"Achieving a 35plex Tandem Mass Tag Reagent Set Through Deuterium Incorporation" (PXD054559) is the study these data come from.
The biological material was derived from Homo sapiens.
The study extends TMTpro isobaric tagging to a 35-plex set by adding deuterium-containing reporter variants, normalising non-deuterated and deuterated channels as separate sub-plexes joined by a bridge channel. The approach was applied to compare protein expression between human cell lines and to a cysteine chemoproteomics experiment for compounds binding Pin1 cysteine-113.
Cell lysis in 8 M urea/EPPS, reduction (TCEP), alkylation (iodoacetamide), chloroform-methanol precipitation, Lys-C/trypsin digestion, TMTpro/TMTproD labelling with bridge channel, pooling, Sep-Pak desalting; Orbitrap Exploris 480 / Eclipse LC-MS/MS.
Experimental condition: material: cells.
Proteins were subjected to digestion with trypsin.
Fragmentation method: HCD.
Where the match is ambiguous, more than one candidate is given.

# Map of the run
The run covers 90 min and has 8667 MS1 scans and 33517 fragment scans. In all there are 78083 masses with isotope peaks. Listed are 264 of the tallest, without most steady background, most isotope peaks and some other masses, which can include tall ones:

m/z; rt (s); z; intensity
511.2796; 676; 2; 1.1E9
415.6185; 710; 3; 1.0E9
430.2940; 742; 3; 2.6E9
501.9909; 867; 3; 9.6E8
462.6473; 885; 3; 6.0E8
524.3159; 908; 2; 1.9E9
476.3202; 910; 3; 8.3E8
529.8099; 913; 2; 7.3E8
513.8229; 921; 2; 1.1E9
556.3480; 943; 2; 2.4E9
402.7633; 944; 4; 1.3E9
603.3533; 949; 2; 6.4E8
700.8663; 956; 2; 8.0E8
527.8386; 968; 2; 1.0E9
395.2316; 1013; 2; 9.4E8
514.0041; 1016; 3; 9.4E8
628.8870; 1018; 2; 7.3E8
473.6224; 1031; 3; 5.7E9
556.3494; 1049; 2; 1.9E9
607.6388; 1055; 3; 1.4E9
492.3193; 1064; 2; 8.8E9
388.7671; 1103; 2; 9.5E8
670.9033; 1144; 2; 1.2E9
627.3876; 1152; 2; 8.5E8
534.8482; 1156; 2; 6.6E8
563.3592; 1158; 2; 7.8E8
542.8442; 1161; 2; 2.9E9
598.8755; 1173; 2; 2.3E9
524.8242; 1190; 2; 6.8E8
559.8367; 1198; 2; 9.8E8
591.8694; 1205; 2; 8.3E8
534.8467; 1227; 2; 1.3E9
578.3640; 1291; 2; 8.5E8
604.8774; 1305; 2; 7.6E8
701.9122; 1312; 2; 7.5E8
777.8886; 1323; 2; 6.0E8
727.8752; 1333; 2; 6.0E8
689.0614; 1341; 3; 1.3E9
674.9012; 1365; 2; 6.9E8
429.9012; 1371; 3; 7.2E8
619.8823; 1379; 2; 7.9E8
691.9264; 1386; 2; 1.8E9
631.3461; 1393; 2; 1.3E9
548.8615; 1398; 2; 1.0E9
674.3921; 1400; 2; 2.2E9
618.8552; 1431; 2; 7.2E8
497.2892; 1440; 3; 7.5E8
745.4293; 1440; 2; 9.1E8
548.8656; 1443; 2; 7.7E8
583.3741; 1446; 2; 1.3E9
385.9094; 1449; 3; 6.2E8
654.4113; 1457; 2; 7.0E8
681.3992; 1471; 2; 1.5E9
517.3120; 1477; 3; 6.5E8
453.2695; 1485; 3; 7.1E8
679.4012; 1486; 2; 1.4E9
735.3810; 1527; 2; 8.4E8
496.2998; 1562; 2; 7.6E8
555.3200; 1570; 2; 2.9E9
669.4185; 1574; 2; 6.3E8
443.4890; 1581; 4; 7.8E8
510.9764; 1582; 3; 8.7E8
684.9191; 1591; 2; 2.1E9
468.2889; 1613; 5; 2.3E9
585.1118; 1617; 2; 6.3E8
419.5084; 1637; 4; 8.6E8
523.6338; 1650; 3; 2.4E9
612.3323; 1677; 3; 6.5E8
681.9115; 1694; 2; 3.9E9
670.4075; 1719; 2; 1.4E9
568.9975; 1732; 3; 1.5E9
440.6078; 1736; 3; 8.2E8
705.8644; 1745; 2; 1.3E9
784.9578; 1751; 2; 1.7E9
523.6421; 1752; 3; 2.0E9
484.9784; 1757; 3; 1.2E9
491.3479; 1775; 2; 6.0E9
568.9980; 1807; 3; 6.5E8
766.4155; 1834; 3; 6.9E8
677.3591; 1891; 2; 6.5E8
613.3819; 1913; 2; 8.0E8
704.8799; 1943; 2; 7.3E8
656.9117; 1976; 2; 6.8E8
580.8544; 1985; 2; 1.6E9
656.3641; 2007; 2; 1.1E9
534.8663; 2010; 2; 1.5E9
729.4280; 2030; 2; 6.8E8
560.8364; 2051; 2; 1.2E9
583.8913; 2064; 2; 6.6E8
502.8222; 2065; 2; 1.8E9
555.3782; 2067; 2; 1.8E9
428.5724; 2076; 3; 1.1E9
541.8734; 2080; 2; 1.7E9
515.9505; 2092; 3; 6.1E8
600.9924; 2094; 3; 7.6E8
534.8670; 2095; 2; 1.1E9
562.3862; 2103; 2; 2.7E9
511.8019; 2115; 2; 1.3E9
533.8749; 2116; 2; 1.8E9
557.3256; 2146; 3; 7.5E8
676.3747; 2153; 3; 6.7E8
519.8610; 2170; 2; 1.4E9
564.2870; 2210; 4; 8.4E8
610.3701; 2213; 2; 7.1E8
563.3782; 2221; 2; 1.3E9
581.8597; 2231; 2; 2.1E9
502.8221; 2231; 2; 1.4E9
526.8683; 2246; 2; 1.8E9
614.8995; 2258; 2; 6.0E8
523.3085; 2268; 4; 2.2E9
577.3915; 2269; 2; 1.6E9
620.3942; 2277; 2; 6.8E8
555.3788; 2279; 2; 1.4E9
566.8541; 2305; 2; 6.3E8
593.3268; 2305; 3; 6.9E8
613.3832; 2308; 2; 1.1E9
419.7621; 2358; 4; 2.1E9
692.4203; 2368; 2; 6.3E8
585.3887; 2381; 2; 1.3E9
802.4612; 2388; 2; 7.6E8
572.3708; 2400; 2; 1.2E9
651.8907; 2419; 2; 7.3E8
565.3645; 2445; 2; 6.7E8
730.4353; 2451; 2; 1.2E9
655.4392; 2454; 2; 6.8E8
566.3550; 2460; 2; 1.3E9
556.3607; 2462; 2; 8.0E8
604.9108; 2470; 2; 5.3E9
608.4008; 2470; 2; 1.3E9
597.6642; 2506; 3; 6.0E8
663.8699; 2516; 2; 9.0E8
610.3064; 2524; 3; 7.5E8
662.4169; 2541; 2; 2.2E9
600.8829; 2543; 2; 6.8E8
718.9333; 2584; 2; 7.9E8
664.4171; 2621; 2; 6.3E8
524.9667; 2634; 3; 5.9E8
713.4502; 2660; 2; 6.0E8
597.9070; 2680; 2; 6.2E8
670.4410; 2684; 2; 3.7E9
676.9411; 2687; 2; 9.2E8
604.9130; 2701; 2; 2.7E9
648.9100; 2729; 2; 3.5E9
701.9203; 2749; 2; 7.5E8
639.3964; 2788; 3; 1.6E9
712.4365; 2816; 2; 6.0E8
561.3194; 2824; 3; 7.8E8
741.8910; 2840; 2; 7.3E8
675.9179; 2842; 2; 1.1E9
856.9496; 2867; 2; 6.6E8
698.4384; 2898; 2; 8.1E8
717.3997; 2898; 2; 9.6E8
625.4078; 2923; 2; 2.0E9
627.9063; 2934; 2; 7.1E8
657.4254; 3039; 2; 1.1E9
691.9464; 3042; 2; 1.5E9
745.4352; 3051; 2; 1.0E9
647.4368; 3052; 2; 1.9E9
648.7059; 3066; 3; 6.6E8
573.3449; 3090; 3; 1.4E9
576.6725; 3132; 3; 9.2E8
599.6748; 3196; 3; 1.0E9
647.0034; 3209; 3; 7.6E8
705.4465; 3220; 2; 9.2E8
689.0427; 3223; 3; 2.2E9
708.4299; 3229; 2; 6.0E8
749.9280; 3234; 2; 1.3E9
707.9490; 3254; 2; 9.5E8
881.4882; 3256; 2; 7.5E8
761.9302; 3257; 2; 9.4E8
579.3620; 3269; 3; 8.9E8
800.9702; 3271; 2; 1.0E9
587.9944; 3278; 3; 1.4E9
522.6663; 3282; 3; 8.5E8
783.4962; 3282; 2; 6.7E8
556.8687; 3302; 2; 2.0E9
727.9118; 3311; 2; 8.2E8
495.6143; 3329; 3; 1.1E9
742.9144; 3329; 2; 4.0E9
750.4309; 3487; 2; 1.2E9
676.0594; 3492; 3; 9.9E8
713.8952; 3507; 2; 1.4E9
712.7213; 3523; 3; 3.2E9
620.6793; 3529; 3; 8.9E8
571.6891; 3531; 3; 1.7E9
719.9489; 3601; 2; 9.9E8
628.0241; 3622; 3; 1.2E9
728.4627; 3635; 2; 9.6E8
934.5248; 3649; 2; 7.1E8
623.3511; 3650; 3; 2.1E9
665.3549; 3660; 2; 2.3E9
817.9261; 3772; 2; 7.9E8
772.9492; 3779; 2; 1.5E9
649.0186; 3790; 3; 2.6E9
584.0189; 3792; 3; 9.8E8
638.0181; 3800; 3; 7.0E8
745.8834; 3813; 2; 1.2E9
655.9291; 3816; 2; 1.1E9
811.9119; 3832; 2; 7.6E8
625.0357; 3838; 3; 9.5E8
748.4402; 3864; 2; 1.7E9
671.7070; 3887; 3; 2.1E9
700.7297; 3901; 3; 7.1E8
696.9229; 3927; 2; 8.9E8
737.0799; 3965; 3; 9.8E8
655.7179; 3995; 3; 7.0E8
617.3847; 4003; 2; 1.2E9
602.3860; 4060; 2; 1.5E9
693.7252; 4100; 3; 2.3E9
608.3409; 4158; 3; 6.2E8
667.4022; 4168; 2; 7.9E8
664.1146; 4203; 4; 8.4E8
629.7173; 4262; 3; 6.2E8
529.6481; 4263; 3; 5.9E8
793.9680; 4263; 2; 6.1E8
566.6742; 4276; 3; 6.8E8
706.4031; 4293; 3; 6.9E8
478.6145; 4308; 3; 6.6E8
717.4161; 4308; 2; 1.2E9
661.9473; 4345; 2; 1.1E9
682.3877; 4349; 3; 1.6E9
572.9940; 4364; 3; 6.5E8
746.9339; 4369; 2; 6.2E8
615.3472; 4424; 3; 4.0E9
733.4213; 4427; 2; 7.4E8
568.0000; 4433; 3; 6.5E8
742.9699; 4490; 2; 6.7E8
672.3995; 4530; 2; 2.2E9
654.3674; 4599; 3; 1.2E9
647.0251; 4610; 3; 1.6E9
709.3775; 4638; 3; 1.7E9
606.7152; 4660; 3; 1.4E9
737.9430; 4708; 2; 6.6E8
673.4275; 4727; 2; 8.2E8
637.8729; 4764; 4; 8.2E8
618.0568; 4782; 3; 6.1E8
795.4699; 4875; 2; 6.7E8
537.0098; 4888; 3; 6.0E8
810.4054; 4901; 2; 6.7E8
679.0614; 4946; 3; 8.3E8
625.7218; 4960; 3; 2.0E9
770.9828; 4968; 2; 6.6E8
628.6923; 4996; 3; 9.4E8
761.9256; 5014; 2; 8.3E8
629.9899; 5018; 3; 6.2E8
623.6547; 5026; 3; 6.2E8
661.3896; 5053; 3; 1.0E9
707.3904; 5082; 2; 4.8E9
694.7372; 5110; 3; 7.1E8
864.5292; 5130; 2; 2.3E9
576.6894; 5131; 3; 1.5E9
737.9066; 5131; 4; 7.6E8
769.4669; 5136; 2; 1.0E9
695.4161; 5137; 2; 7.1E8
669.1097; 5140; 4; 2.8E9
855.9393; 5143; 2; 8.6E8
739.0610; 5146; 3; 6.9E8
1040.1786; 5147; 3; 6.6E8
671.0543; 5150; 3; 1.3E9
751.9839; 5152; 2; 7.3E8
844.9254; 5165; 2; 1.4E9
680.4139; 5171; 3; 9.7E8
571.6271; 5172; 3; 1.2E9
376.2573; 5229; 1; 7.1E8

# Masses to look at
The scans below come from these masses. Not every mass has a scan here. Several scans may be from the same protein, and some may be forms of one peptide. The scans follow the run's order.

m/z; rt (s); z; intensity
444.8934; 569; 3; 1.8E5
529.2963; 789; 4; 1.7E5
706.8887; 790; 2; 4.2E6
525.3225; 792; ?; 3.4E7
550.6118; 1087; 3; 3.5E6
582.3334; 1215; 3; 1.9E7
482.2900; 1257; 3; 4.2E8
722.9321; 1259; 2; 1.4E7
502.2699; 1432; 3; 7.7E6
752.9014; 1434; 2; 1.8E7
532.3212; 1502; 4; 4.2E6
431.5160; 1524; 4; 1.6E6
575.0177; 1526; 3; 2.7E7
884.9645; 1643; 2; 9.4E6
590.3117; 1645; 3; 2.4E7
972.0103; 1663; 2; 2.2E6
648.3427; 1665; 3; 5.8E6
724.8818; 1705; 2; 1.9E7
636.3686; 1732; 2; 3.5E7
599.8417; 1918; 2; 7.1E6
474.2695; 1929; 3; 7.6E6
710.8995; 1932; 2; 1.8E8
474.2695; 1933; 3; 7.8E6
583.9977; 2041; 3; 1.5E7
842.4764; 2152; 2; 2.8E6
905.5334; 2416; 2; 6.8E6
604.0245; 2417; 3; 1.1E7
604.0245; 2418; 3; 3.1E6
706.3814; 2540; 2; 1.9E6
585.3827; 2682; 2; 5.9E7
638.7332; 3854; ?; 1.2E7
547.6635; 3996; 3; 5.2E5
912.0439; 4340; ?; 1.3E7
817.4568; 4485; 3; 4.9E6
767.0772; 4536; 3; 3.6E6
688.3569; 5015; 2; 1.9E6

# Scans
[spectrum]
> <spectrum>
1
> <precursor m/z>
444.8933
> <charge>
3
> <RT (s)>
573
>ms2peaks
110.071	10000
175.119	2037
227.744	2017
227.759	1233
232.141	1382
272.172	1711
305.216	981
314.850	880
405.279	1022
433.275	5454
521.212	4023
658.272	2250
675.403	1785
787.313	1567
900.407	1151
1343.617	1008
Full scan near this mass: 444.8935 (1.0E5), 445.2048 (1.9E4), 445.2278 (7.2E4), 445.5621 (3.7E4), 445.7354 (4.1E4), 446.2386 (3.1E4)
What it could be:
* [TMTpro]-QIEHC[Carbamidomethyl]EGR (very high)
From: Desmoplakin (DSP, P15924)
What each peak is:
110.071  imm(H)
433.275  b1
521.212  y4
658.272  y5
175.119  y1
675.403  b3
787.313  y6
232.141  y2
900.407  y7
405.279  a1
305.216  intact tag

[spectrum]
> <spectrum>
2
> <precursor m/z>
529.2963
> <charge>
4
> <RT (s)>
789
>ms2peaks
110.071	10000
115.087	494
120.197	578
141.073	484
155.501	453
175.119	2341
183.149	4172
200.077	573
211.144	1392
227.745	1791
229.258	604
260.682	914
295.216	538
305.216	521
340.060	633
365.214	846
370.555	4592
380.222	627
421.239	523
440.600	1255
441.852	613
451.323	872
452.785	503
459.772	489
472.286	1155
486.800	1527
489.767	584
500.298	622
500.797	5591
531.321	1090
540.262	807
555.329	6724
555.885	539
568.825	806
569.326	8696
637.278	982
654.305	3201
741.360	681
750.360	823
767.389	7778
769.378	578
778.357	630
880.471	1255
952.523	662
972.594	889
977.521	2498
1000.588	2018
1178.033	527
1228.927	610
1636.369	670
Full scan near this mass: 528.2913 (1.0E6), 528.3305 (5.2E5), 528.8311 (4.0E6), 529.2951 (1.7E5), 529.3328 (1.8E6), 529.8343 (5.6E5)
What it could be:
* [TMTpro]-SRPLANGHPILNNNHR (very high)
From: Ceramide synthase 2 (CERS2, Q96G23)
What each peak is:
110.071  imm(H)
569.326  b8++
767.389  y6
500.797  b7++
183.149  int PL-CO
654.305  y5
977.521  y8
175.119  y1
1000.588  b7
211.144  int PL
880.471  y7
472.286  b6++
531.321  b2-NH3
637.278  y5-NH3
972.594  a7
750.360  y6-NH3
540.262  y4
305.216  intact tag

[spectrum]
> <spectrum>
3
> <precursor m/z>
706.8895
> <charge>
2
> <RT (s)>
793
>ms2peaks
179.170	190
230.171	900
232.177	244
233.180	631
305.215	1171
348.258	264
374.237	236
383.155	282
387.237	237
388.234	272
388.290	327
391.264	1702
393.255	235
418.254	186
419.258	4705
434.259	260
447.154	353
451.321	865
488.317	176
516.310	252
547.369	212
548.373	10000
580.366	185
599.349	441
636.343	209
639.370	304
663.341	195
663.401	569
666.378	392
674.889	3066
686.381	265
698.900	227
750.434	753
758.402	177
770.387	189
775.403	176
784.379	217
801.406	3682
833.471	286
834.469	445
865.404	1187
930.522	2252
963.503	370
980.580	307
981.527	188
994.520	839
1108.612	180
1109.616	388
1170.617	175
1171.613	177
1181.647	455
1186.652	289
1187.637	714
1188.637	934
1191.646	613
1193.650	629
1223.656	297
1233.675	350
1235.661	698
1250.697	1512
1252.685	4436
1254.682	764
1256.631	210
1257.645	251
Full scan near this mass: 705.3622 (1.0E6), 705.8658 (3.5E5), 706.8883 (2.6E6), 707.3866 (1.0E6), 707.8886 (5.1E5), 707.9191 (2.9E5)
What it could be:
* [TMTpro]-NPM[Oxidation]SDPK[TMTpro] (very high)
From: Nuclear pore complex protein Nup98-Nup96 (NUP98, P52948)
What each peak is:
548.373  y2
419.258  b1
801.406  b5-CH4SO
674.889  parent-CH4SO++
930.522  y6-CH4SO
391.264  a1
865.404  b5
305.215  intact tag
451.321  y1
994.520  y6
750.434  y4
663.401  y3
599.349  b3-CH4SO
447.154  int PM[Oxidation]SD
833.471  y5-CH4SO
686.381  b4-CH4SO
516.310  b2
663.341  b3
488.317  a2

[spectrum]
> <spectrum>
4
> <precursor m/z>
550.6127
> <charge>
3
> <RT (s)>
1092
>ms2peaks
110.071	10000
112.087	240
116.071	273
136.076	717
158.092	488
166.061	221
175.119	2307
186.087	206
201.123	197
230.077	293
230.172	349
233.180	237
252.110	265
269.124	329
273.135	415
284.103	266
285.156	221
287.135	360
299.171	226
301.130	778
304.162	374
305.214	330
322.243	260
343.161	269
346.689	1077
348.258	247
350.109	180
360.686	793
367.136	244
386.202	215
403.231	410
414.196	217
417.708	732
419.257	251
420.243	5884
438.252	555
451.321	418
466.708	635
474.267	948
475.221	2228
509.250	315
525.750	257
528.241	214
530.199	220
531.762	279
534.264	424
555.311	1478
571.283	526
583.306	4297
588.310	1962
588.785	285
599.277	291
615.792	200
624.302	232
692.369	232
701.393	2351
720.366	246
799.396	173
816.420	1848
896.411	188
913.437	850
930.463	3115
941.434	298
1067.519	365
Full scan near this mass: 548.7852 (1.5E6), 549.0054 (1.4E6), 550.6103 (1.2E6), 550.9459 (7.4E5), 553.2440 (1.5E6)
What it could be:
* [TMTpro]-DYHNDLNAVER (very high)
From: Kelch-like protein 22 (KLHL22, Q53GT1)
What each peak is:
110.071  imm(H)
420.243  b1
583.306  b2
930.463  y8
701.393  y6
175.119  y1
475.221  b5++
588.310  y5
816.420  y7
555.311  a2
474.267  y4
913.437  y8-NH3
360.686  b3++
301.130  int YH
417.708  b4++
136.076  imm(Y)
466.708  b5-NH3++
571.283  y5-NH3
158.092  y1-NH3
534.264  y9++
273.135  int YH-CO
403.231  y3
304.162  y2
1067.519  y9
287.135  y2-NH3
305.214  intact tag
230.077  int ND
588.785  b7++
531.762  b6++
343.161  int NDL
252.110  int HN
525.750  y9-NH3++
720.366  b3
367.136  int HND
112.087  imm(R-NH3)
624.302  b8++
692.369  a3
299.171  int LNA
285.156  int NAV
530.199  int YHND
414.196  int DLNA
386.202  y3-NH3
186.087  int NA
615.792  y10++
799.396  y7-NH3

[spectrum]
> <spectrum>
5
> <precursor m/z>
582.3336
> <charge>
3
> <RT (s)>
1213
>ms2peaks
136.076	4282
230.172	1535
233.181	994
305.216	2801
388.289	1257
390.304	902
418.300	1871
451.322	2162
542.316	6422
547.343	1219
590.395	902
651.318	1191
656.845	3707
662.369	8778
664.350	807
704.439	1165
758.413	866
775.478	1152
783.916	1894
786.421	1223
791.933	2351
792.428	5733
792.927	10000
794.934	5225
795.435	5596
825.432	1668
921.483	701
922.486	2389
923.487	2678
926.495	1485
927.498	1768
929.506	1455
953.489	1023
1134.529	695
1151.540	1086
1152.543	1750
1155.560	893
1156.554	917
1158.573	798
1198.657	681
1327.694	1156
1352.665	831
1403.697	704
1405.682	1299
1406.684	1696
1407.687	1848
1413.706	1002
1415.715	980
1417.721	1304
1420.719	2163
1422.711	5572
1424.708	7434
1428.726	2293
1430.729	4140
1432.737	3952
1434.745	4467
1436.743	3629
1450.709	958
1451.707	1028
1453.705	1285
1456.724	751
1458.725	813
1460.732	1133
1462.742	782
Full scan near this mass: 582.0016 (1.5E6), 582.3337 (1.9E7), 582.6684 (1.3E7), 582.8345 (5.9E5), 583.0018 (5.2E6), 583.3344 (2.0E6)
What it could be:
* [TMTpro]-LEDYQANRK[TMTpro] (very high)
From: Nuclear pore complex protein Nup98-Nup96 (NUP98, P52948)
What each peak is:
662.369  b3
542.316  y6++
136.076  imm(Y)
305.216  intact tag
451.322  y1
418.300  b1
825.432  b4
547.343  b2
704.439  y3-NH3
1327.694  y8
775.478  y4-NH3
953.489  b5
390.304  a1
590.395  y2-NH3
664.350  y8++
1198.657  y7

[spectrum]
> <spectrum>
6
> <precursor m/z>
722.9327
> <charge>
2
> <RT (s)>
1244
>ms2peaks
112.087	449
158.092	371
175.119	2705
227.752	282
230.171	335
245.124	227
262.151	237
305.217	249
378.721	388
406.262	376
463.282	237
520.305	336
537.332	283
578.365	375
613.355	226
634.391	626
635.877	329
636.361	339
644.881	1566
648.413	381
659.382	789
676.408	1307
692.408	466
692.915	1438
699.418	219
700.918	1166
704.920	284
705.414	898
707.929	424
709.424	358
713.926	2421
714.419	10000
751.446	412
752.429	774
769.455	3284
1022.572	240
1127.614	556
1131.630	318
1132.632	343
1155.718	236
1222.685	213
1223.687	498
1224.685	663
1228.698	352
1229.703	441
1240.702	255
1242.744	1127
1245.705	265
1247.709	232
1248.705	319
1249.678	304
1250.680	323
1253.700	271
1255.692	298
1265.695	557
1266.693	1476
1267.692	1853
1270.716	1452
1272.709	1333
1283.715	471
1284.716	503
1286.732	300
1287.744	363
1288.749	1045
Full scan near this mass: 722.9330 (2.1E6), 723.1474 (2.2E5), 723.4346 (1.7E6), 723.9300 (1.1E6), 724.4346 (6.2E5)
What it could be:
* [TMTpro]-TNRPPLSLSR (very high)
From: Large ribosomal subunit protein eL18 (RPL18, Q07020)
What each peak is:
714.419  parent-NH3++
769.455  y7
175.119  y1
713.926  parent-H2O++
676.408  b3
659.382  b3-NH3
752.429  y7-NH3
112.087  imm(R-NH3)
751.446  y7-H2O
648.413  a3
406.262  b1
158.092  y1-NH3
520.305  b2
635.877  b9++
305.217  intact tag
1022.572  y9-NH3
262.151  y2
463.282  y8++
245.124  y2-NH3

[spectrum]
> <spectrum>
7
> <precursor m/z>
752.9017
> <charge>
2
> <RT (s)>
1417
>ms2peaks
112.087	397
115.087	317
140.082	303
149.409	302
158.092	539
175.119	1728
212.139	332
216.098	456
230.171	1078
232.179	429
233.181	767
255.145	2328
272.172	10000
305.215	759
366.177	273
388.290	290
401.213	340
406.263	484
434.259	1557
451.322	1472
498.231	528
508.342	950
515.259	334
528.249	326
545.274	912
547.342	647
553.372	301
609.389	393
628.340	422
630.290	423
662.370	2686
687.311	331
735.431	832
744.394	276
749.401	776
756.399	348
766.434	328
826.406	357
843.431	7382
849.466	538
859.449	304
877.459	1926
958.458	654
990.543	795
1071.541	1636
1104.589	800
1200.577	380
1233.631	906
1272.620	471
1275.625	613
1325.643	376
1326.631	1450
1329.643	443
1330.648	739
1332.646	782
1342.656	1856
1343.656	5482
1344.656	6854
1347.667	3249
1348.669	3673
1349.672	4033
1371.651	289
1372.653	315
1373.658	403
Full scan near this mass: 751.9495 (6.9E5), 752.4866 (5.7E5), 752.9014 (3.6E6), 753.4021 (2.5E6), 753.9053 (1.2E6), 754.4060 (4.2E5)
What it could be:
* [TMTpro]-ELDSQLNEPR (very high)
From: Nuclear pore complex protein Nup98-Nup96 (NUP98, P52948)
What each peak is:
272.172  y2
843.431  y7
662.370  b3
255.145  y2-NH3
877.459  b5
175.119  y1
1071.541  y9
434.259  b1
1233.631  b8
1104.589  b7
990.543  b6
749.401  b4
305.215  intact tag
958.458  y8
547.342  b2
158.092  y1-NH3
849.466  a5
498.231  y4-NH3
406.263  a1
216.098  int SQ
628.340  y5
112.087  imm(R-NH3)
826.406  y7-NH3
756.399  y6
401.213  y3
515.259  y4
859.449  b5-H2O
744.394  parent-NH3++

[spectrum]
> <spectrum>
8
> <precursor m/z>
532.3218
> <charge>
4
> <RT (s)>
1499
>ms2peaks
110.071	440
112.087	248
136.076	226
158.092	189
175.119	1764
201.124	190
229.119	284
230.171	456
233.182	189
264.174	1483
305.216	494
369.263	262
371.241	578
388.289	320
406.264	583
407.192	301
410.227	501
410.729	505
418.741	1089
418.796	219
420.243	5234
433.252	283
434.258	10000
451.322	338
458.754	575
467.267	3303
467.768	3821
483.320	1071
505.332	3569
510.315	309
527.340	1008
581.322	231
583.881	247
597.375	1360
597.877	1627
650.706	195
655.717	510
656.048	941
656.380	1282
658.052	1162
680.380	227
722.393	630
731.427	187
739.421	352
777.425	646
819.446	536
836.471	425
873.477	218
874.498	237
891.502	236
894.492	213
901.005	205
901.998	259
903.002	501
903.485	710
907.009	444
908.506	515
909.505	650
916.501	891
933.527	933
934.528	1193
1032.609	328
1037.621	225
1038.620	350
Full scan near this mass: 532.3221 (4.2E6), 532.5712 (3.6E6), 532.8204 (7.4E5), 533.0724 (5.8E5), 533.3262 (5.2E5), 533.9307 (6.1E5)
What it could be:
* [TMTpro]-K[TMTpro]VEVEPPPDRPVR (very high)
From: Bromodomain-containing protein 9 (BRD9, Q9H8M2)
What each peak is:
467.768  y8++ isotope
467.267  y8++
175.119  y1
597.877  b5++ isotope
264.174  y4++
597.375  b5++
418.741  y7++
483.320  b3++
527.340  y4
933.527  y8
916.501  y8-NH3
722.393  y6-NH3
371.241  y3
458.754  y8-NH3++
819.446  y7-NH3
410.729  y7-NH3++ isotope
410.227  y7-NH3++
305.216  intact tag
836.471  y7
739.421  y6
510.315  y4-NH3
407.192  int PPPD
369.263  b1++
112.087  imm(R-NH3)
581.322  y10++
418.796  b2++
158.092  y1-NH3

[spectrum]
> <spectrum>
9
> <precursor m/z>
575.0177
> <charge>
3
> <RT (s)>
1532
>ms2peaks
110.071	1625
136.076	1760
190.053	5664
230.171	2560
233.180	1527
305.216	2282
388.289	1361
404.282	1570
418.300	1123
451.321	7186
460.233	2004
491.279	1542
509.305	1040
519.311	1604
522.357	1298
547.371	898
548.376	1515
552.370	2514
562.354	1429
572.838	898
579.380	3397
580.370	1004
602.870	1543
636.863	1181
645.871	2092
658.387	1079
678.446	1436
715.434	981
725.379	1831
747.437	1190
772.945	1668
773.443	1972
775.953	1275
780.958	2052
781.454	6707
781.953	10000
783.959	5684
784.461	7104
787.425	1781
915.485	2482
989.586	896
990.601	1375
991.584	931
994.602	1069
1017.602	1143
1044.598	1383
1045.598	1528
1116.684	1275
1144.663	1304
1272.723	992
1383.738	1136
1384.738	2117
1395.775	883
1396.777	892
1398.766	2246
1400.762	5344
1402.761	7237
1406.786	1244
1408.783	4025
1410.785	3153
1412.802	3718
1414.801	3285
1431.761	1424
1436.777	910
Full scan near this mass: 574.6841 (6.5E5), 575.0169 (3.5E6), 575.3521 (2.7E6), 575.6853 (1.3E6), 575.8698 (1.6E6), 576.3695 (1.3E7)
What it could be:
* [TMTpro]-VDREQLVQK[TMTpro] (very high)
From: 14-3-3 protein gamma (YWHAG, P61981)
What each peak is:
451.321  y1
579.380  y2
915.485  b5-NH3
305.216  intact tag
787.425  b4-NH3
519.311  b2
404.282  b1
602.870  y7++
1045.598  b6
678.446  y3
562.354  y2-NH3
1144.663  b7
636.863  b8++
1017.602  a6
658.387  b3-NH3
1272.723  b8
572.838  b7++

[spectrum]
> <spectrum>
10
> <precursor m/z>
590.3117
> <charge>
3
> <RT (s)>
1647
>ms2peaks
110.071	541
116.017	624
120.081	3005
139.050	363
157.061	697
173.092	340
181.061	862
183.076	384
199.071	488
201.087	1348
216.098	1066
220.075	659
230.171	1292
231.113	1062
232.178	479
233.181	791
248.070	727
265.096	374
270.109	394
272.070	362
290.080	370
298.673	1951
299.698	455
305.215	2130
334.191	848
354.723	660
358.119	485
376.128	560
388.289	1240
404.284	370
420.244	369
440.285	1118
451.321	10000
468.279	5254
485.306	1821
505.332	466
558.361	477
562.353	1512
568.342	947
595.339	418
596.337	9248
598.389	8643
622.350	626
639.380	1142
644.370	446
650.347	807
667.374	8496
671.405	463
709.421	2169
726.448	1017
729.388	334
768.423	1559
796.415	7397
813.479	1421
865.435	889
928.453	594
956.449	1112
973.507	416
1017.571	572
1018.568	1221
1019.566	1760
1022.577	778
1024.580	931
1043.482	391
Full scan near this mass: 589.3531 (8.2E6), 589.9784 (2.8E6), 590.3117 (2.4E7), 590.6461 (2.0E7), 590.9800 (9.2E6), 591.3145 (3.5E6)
What it could be:
* [TMTpro]-YQAEC[Carbamidomethyl]SQFK[TMTpro] (very high)
From: Desmoplakin (DSP, P15924)
What each peak is:
451.321  y1
596.337  b2
598.389  y2
667.374  b3
796.415  b4
468.279  b1
120.081  imm(F)
709.421  y3-NH3
305.215  intact tag
768.423  a4
813.479  y4
201.087  int AE
639.380  a3
440.285  a1
956.449  b5
216.098  int SQ
726.448  y3
568.342  a2
650.347  b3-NH3
248.070  int C[Carbamidomethyl]S
220.075  int C[Carbamidomethyl]S-CO
928.453  a5
376.128  int C[Carbamidomethyl]SQ
358.119  int C[Carbamidomethyl]SQ-H2O
299.698  y2++
973.507  y5
1043.482  b6
183.076  int AE-H2O
290.080  int EC[Carbamidomethyl]
272.070  int EC[Carbamidomethyl]-H2O
173.092  int AE-CO

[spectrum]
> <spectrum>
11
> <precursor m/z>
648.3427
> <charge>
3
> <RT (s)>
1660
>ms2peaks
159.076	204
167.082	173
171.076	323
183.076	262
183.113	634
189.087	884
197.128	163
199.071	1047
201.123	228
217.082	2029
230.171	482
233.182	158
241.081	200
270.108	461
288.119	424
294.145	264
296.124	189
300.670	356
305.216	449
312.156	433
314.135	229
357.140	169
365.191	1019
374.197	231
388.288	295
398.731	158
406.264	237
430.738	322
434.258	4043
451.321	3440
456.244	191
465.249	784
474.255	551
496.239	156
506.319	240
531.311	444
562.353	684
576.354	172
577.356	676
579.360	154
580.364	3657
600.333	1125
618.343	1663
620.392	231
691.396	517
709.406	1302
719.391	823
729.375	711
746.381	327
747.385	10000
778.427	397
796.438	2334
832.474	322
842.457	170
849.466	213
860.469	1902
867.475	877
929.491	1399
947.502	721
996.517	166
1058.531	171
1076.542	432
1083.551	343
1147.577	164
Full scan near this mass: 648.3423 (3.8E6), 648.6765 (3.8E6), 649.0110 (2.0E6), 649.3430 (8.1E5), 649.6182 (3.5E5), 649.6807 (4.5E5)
What it could be:
* [TMTpro]-EPSEISEASEEK[TMTpro] (very high)
From: Histone-lysine N-methyltransferase SETD1A (SETD1A, O15047)
What each peak is:
747.385  b4
434.258  b1
580.364  y2
451.321  y1
796.438  y4
217.082  int SE
860.469  b5
618.343  b3
929.491  b6-H2O
709.406  y3
600.333  b3-H2O
199.071  int SE-H2O
189.087  int SE-CO
867.475  y5
719.391  a4
947.502  b6
729.375  b4-H2O
562.353  y2-H2O
183.113  int IS-H2O
691.396  y3-H2O
270.108  int SEA-H2O
305.216  intact tag
531.311  b2
1076.542  b7
288.119  int SEA
778.427  y4-H2O
1083.551  y7
746.381  y11-H2O++
832.474  a5
406.264  a1
314.135  int PSE
201.123  int IS
849.466  y5-H2O
159.076  int AS
296.124  int PSE-H2O
1058.531  b7-H2O
842.457  b5-H2O
996.517  y6
1147.577  b8

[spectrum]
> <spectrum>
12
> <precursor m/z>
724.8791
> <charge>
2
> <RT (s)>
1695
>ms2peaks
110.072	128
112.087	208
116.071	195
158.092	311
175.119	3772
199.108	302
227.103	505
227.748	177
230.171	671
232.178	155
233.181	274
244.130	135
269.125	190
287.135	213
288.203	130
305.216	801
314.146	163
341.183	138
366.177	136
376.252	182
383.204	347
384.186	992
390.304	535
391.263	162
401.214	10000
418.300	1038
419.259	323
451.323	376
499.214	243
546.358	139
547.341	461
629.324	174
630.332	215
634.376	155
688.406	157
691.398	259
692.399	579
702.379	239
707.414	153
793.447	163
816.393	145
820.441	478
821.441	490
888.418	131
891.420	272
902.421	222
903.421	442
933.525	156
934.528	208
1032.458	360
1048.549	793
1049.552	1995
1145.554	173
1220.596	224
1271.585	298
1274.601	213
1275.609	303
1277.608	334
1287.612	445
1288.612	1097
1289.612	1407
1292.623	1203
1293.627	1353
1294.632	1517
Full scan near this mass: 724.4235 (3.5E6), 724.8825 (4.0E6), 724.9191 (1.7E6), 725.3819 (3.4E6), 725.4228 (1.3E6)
What it could be:
* [TMTpro]-IESGELDPER (very high)
From: Ras-related protein Rab-4A (RAB4A, P20338)
What each peak is:
401.214  y3
175.119  y1
418.300  b1
384.186  y3-NH3
305.216  intact tag
1048.549  b7
390.304  a1
227.103  int PE
821.441  b5 isotope
820.441  b5
547.341  b2
383.204  y3-H2O
158.092  y1-NH3
199.108  int PE-CO
691.398  b4
499.214  y4-NH3
902.421  y8
287.135  y2-NH3
112.087  imm(R-NH3)
629.324  y5
933.525  b6
634.376  b3

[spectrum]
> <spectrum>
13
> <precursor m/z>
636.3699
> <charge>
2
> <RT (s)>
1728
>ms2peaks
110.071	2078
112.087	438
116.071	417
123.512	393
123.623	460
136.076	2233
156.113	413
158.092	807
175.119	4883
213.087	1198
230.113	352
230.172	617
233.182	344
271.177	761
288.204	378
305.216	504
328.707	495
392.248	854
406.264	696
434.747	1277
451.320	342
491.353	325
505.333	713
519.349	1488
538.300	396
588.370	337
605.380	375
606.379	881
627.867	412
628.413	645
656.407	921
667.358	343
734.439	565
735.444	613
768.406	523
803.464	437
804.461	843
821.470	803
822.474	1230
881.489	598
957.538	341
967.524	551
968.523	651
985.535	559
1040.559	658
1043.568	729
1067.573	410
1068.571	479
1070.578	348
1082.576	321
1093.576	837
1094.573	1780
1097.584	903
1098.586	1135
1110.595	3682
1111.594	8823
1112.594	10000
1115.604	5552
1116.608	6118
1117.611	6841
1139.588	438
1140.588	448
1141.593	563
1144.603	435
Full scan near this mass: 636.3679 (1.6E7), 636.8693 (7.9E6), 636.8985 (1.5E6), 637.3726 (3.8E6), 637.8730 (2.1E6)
What it could be:
* [TMTpro]-SLTQSYLR (very high)
From: Nuclear pore complex protein Nup98-Nup96 (NUP98, P52948)
What each peak is:
175.119  y1
136.076  imm(Y)
606.379  b3
392.248  b1
158.092  y1-NH3
821.470  b5
271.177  y2-NH3
505.333  b2
734.439  b4
305.216  intact tag
112.087  imm(R-NH3)
803.464  b5-H2O
538.300  y4
288.204  y2
588.370  b3-H2O

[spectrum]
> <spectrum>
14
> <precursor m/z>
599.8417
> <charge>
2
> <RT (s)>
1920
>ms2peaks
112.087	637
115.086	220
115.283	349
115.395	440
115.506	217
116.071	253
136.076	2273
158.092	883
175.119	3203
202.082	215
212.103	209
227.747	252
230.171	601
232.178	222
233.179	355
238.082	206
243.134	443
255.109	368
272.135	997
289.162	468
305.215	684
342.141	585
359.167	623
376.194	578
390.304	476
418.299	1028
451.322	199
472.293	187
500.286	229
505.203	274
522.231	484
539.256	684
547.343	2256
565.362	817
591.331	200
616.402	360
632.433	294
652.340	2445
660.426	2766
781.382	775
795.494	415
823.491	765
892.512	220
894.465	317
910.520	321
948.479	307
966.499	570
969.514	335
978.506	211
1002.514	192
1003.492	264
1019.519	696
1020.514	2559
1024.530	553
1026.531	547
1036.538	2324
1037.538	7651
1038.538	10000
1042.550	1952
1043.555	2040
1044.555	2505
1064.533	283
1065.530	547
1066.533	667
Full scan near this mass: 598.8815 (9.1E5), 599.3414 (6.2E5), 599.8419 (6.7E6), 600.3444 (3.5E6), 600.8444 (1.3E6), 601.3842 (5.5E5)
What it could be:
* [TMTpro]-LELYSNR (very high)
From: Transmembrane 9 superfamily member 4 (TM9SF4, Q92544)
What each peak is:
175.119  y1
660.426  b3
652.340  y5
136.076  imm(Y)
547.343  b2
418.299  b1
272.135  y2-NH3
158.092  y1-NH3
781.382  y6
823.491  b4
305.215  intact tag
539.256  y4
112.087  imm(R-NH3)
359.167  y3-NH3
376.194  y3
522.231  y4-NH3
390.304  a1
289.162  y2
795.494  a4
910.520  b5
632.433  a3
892.512  b5-H2O
591.331  parent-NH3++

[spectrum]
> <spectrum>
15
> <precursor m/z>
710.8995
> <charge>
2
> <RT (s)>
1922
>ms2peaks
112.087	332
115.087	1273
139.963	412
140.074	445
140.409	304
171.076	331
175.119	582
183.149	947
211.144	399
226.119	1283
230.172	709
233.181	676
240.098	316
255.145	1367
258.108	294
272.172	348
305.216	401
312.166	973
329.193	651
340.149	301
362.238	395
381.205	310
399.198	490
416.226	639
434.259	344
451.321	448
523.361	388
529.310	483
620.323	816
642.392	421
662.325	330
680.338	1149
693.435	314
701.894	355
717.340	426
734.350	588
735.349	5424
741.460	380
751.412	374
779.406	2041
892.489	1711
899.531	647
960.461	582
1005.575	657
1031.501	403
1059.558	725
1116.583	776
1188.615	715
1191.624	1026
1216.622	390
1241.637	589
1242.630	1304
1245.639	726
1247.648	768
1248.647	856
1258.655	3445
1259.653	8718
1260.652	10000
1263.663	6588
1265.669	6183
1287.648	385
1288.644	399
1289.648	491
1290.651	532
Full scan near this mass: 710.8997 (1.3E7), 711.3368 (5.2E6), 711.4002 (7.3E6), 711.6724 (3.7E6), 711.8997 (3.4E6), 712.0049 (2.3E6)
What it could be:
* [TMTpro]-GC[Carbamidomethyl]GTVLLSGPR (very high)
From: Large ribosomal subunit protein eL18 (RPL18, Q07020)
What each peak is:
779.406  b5
892.489  b6
255.145  y2-NH3
680.338  b4
312.166  y3-NH3
1059.558  y10
1005.575  b7
329.193  y3
899.531  y9
416.226  y4
175.119  y1
399.198  y4-NH3
529.310  y5
642.392  y6
305.216  intact tag
362.238  b1
741.460  y7
751.412  a5
701.894  parent-H2O++
272.172  y2
112.087  imm(R-NH3)
662.325  b4-H2O

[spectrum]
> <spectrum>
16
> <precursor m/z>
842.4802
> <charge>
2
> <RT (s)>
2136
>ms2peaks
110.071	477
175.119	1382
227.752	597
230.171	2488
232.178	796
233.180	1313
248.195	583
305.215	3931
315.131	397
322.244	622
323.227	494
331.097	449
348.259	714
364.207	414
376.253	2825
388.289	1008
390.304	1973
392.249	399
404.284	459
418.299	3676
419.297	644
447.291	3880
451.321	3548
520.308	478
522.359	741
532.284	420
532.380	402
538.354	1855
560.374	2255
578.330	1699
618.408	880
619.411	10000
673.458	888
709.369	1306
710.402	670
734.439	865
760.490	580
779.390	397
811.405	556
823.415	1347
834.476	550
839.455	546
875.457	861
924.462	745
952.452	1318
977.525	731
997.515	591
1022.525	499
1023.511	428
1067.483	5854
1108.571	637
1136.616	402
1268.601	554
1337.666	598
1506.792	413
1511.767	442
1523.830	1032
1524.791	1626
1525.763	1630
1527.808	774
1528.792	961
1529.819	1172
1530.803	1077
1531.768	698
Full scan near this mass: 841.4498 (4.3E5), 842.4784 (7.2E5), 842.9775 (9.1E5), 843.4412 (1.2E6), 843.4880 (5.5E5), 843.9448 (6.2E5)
What it could be: unidentified
Seems to contain ions of: [TMTpro]-IC[Carbamidomethyl]MNEDPAK[TMTpro], 2+, precursor 843.45. Ions: y1 451.321, y2 522.359, b2 578.330, y3 619.411, b3 709.369, y4 734.439, b4 823.415, b5 952.452, y6 977.525, b6 1067.483, y8 1268.601

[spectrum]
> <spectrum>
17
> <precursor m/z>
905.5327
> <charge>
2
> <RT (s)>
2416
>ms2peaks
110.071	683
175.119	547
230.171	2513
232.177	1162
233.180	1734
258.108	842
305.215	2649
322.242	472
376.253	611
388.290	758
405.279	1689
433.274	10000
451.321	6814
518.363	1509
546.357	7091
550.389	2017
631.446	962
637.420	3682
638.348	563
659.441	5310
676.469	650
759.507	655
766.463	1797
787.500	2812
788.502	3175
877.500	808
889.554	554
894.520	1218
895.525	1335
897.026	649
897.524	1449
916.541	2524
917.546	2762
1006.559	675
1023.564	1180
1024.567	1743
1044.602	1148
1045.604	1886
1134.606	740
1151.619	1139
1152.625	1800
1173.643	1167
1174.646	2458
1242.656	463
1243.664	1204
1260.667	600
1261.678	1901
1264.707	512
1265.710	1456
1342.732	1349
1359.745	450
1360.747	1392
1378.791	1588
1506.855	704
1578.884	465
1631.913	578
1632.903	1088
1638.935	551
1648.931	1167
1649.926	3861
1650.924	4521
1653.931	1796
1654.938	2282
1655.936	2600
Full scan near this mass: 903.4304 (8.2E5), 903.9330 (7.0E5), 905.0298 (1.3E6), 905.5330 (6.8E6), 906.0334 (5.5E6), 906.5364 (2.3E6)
What it could be:
* [TMTpro]-QLLQEQESVK[TMTpro] (very high)
From: Desmoplakin (DSP, P15924)
What each peak is:
433.274  b1
546.357  b2
451.321  y1
659.441  b3
637.420  y3
787.500  b4
917.546  b5 isotope
305.215  intact tag
916.541  b5
550.389  y2
766.463  y4
405.279  a1
518.363  a2
895.525  y5 isotope
894.520  y5
1023.564  y6
1173.643  b7
1044.602  b6
1151.619  y7
631.446  a3
258.108  int QE
877.500  y5-NH3
1134.606  y7-NH3
759.507  a4
897.026  parent-NH3++
1260.667  b8
1264.707  y8
1242.656  b8-H2O
1359.745  b9

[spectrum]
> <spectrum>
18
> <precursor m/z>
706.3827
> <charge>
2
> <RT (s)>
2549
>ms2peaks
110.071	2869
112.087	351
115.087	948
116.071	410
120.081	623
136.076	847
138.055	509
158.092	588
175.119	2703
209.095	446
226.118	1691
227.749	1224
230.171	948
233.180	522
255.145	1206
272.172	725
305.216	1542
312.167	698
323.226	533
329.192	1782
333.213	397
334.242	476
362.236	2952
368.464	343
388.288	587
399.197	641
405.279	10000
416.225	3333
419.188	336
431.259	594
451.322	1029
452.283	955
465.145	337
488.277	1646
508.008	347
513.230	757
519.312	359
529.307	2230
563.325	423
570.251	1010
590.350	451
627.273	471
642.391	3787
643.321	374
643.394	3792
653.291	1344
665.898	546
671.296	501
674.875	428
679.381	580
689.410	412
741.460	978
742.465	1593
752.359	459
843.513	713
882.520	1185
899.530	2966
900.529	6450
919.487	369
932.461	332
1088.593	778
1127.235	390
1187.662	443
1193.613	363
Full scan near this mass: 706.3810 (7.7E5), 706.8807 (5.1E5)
Against scan 15, the neutral mass is about 9.03 Da lighter. Shared peaks include scan 15's y1, y2, y3, y4, y5, y6, y7 and y9. Moved by the same mass: that scan's b4 to 671.296.
What it could be:
* [TMTpro]-GC[Trioxidation]GTVLLSGPR (high)
From: Large ribosomal subunit protein eL18 (RPL18, Q07020)
What each peak is:
642.391  y6
416.225  y4
899.530  y9
362.236  b1
175.119  y1
529.307  y5
329.192  y3
305.216  intact tag
653.291  b4-H2O
255.145  y2-NH3
570.251  b3
741.460  y7
513.230  b2
272.172  y2
312.167  y3-NH3
399.197  y4-NH3
158.092  y1-NH3
671.296  b4
334.242  a1
752.359  b5-H2O
112.087  imm(R-NH3)

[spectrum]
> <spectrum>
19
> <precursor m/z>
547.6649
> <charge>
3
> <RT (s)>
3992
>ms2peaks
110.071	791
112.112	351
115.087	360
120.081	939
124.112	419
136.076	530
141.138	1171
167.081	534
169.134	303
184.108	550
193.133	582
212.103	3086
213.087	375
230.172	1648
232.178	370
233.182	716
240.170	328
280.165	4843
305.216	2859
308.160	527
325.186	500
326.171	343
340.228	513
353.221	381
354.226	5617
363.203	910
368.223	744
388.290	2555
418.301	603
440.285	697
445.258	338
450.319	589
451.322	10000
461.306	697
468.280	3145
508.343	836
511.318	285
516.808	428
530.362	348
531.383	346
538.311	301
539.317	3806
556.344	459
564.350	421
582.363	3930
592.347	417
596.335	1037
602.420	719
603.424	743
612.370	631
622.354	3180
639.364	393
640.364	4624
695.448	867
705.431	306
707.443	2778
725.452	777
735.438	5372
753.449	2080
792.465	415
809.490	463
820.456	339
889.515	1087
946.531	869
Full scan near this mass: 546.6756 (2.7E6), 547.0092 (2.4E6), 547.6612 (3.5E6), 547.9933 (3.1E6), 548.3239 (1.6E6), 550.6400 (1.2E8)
What it could be: no confident match

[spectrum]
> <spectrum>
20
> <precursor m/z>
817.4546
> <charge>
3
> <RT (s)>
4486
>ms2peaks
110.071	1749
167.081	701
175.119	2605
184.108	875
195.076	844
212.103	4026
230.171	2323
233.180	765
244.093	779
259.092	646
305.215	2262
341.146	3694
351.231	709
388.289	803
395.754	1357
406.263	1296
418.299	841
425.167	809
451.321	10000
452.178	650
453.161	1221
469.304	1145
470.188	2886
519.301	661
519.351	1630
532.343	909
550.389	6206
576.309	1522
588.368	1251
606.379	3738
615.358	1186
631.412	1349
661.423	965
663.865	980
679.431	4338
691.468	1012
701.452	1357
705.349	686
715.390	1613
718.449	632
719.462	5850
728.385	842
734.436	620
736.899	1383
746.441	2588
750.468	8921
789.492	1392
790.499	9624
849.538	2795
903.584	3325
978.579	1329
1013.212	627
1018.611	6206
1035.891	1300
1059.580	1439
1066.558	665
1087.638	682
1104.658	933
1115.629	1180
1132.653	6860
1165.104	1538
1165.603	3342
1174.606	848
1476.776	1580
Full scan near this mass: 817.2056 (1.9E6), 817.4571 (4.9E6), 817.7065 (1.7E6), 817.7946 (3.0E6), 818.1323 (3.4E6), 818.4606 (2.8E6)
What it could be:
* [TMTpro]-TLSLALDNPNEEVAEVK[TMTpro] (high)
From: Abnormal spindle-like microcephaly-associated protein (ASPM, Q8IZT6)
What each peak is:
451.321  y1
790.499  b5
750.468  y4
1132.653  b8
550.389  y2
1018.611  b7
719.462  b4
679.431  y3
212.103  int NP
606.379  b3
341.146  int PNE
903.584  b6
470.188  int PNEE
849.538  y5
305.215  intact tag
519.351  b2
701.452  b4-H2O
978.579  y6
406.263  b1
588.368  b3-H2O
1115.629  b8-NH3
691.468  a4
661.423  y3-H2O
1104.658  a8
184.108  int NP-CO
244.093  int NE
259.092  int EE

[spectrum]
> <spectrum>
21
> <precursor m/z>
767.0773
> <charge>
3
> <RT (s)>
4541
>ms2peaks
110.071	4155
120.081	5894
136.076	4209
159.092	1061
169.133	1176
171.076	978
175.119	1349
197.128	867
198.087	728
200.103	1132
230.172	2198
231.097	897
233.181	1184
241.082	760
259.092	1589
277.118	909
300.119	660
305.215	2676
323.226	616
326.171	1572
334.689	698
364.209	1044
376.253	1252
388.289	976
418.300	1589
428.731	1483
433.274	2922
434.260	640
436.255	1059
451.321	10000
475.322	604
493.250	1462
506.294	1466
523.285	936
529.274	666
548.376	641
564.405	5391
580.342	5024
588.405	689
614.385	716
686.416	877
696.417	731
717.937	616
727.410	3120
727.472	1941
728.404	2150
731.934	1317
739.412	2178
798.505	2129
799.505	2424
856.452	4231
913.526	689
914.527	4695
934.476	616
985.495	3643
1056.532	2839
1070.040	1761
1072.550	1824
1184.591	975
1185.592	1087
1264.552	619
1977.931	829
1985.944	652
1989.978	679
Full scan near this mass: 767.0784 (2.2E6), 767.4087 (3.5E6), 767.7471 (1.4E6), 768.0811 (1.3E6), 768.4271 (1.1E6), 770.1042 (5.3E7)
What it could be:
* [TMTpro]-QFFEEAQSTEAYLK[TMTpro] (very high)
From: Desmoplakin (DSP, P15924)
What each peak is:
451.321  y1
120.081  imm(F)
564.405  y2
580.342  b2
856.452  b4
136.076  imm(Y)
985.495  b5
727.410  b3
433.274  b1
1056.532  b6
305.215  intact tag
798.505  y4
727.472  y3
259.092  int EE
200.103  int AQ
1185.592  b7 isotope
1184.591  b7
277.118  int FE
231.097  int TE
241.082  int EE-H2O

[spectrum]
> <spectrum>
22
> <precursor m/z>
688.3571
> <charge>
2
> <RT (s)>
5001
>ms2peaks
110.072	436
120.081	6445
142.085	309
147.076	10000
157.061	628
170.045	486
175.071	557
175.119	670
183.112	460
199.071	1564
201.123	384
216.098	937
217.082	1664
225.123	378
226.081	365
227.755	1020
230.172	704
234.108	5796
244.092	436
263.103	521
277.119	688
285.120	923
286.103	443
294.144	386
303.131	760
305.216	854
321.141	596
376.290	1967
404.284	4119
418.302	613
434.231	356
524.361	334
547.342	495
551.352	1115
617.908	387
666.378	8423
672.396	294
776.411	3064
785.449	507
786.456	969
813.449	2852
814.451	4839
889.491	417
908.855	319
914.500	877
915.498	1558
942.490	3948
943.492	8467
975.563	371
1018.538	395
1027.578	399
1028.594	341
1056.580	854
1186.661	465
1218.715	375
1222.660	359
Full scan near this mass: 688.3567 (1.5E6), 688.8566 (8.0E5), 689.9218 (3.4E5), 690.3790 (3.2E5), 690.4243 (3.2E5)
What it could be:
* [TMTpro]-VFDFELSSQ (very high)
From: Aldo-keto reductase family 1 member B1 (AKR1B1, P15121)
What each peak is:
147.076  y1
666.378  b3
120.081  imm(F)
234.108  y2
404.284  b1
942.490  b5
813.449  b4
376.290  a1
217.082  y2-NH3
551.352  b2
216.098  y2-H2O
914.500  a5
305.216  intact tag
303.131  y3-H2O
277.119  int FE
157.061  int SS-H2O
321.141  y3
175.071  int SS
263.103  int FD
785.449  a4
183.112  int LS-H2O
201.123  int LS

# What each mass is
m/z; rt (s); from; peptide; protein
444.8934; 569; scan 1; [TMTpro]-QIEHC[Carbamidomethyl]EGR; DSP
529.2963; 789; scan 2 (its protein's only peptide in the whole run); [TMTpro]-SRPLANGHPILNNNHR; CERS2 (rests on one peptide)
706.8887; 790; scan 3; [TMTpro]-NPM[Oxidation]SDPK[TMTpro]; NUP98
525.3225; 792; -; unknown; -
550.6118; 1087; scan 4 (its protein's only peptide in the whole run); [TMTpro]-DYHNDLNAVER; KLHL22 (rests on one peptide)
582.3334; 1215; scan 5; [TMTpro]-LEDYQANRK[TMTpro]; NUP98
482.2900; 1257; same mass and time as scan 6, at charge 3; [TMTpro]-TNRPPLSLSR; RPL18
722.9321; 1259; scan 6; [TMTpro]-TNRPPLSLSR; RPL18
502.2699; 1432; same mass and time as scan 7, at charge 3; [TMTpro]-ELDSQLNEPR; NUP98
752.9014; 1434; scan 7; [TMTpro]-ELDSQLNEPR; NUP98
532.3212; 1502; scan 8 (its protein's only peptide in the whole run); [TMTpro]-K[TMTpro]VEVEPPPDRPVR; BRD9 (rests on one peptide)
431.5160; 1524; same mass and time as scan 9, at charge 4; [TMTpro]-VDREQLVQK[TMTpro]; YWHAG
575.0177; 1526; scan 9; [TMTpro]-VDREQLVQK[TMTpro]; YWHAG
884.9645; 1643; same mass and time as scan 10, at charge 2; [TMTpro]-YQAEC[Carbamidomethyl]SQFK[TMTpro]; DSP
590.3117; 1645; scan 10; [TMTpro]-YQAEC[Carbamidomethyl]SQFK[TMTpro]; DSP
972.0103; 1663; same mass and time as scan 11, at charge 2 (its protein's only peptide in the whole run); [TMTpro]-EPSEISEASEEK[TMTpro]; SETD1A (rests on one peptide)
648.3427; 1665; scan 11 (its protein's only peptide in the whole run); [TMTpro]-EPSEISEASEEK[TMTpro]; SETD1A (rests on one peptide)
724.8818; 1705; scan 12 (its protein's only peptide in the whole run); [TMTpro]-IESGELDPER; RAB4A (rests on one peptide)
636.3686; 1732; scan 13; [TMTpro]-SLTQSYLR; NUP98
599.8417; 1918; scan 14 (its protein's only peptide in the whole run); [TMTpro]-LELYSNR; TM9SF4 (rests on one peptide)
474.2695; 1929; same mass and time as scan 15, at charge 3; [TMTpro]-GC[Carbamidomethyl]GTVLLSGPR; RPL18
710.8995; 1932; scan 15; [TMTpro]-GC[Carbamidomethyl]GTVLLSGPR; RPL18
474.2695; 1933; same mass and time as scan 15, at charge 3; [TMTpro]-GC[Carbamidomethyl]GTVLLSGPR; RPL18
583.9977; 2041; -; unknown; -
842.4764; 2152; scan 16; unknown; -
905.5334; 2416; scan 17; [TMTpro]-QLLQEQESVK[TMTpro]; DSP
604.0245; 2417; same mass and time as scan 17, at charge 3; [TMTpro]-QLLQEQESVK[TMTpro]; DSP
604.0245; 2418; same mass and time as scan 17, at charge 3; [TMTpro]-QLLQEQESVK[TMTpro]; DSP
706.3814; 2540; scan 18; [TMTpro]-GC[Trioxidation]GTVLLSGPR; RPL18
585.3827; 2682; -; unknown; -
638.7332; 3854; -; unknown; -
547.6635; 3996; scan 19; unknown; -
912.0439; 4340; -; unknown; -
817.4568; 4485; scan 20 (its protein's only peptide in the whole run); [TMTpro]-TLSLALDNPNEEVAEVK[TMTpro]; ASPM (rests on one peptide)
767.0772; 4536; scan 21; [TMTpro]-QFFEEAQSTEAYLK[TMTpro]; DSP
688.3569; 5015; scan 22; [TMTpro]-VFDFELSSQ; AKR1B1

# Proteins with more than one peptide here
- Scans 1, 10, 17 and 21: 4 peptides of Desmoplakin (DSP, P15924). These scans cover residues 380-393, 678-685, 1065-1073 and 1667-1676 of its 2871 residues.
- Scans 3, 5, 7 and 13: 4 peptides of Nuclear pore complex protein Nup98-Nup96 (NUP98, P52948). These scans cover residues 205-213, 521-527, 1285-1294 and 1803-1810 of its 1817 residues.
- Scans 6, 15 and 18: 2 peptides of Large ribosomal subunit protein eL18 (RPL18, Q07020). These scans cover residues 56-65 and 133-143 of its 188 residues.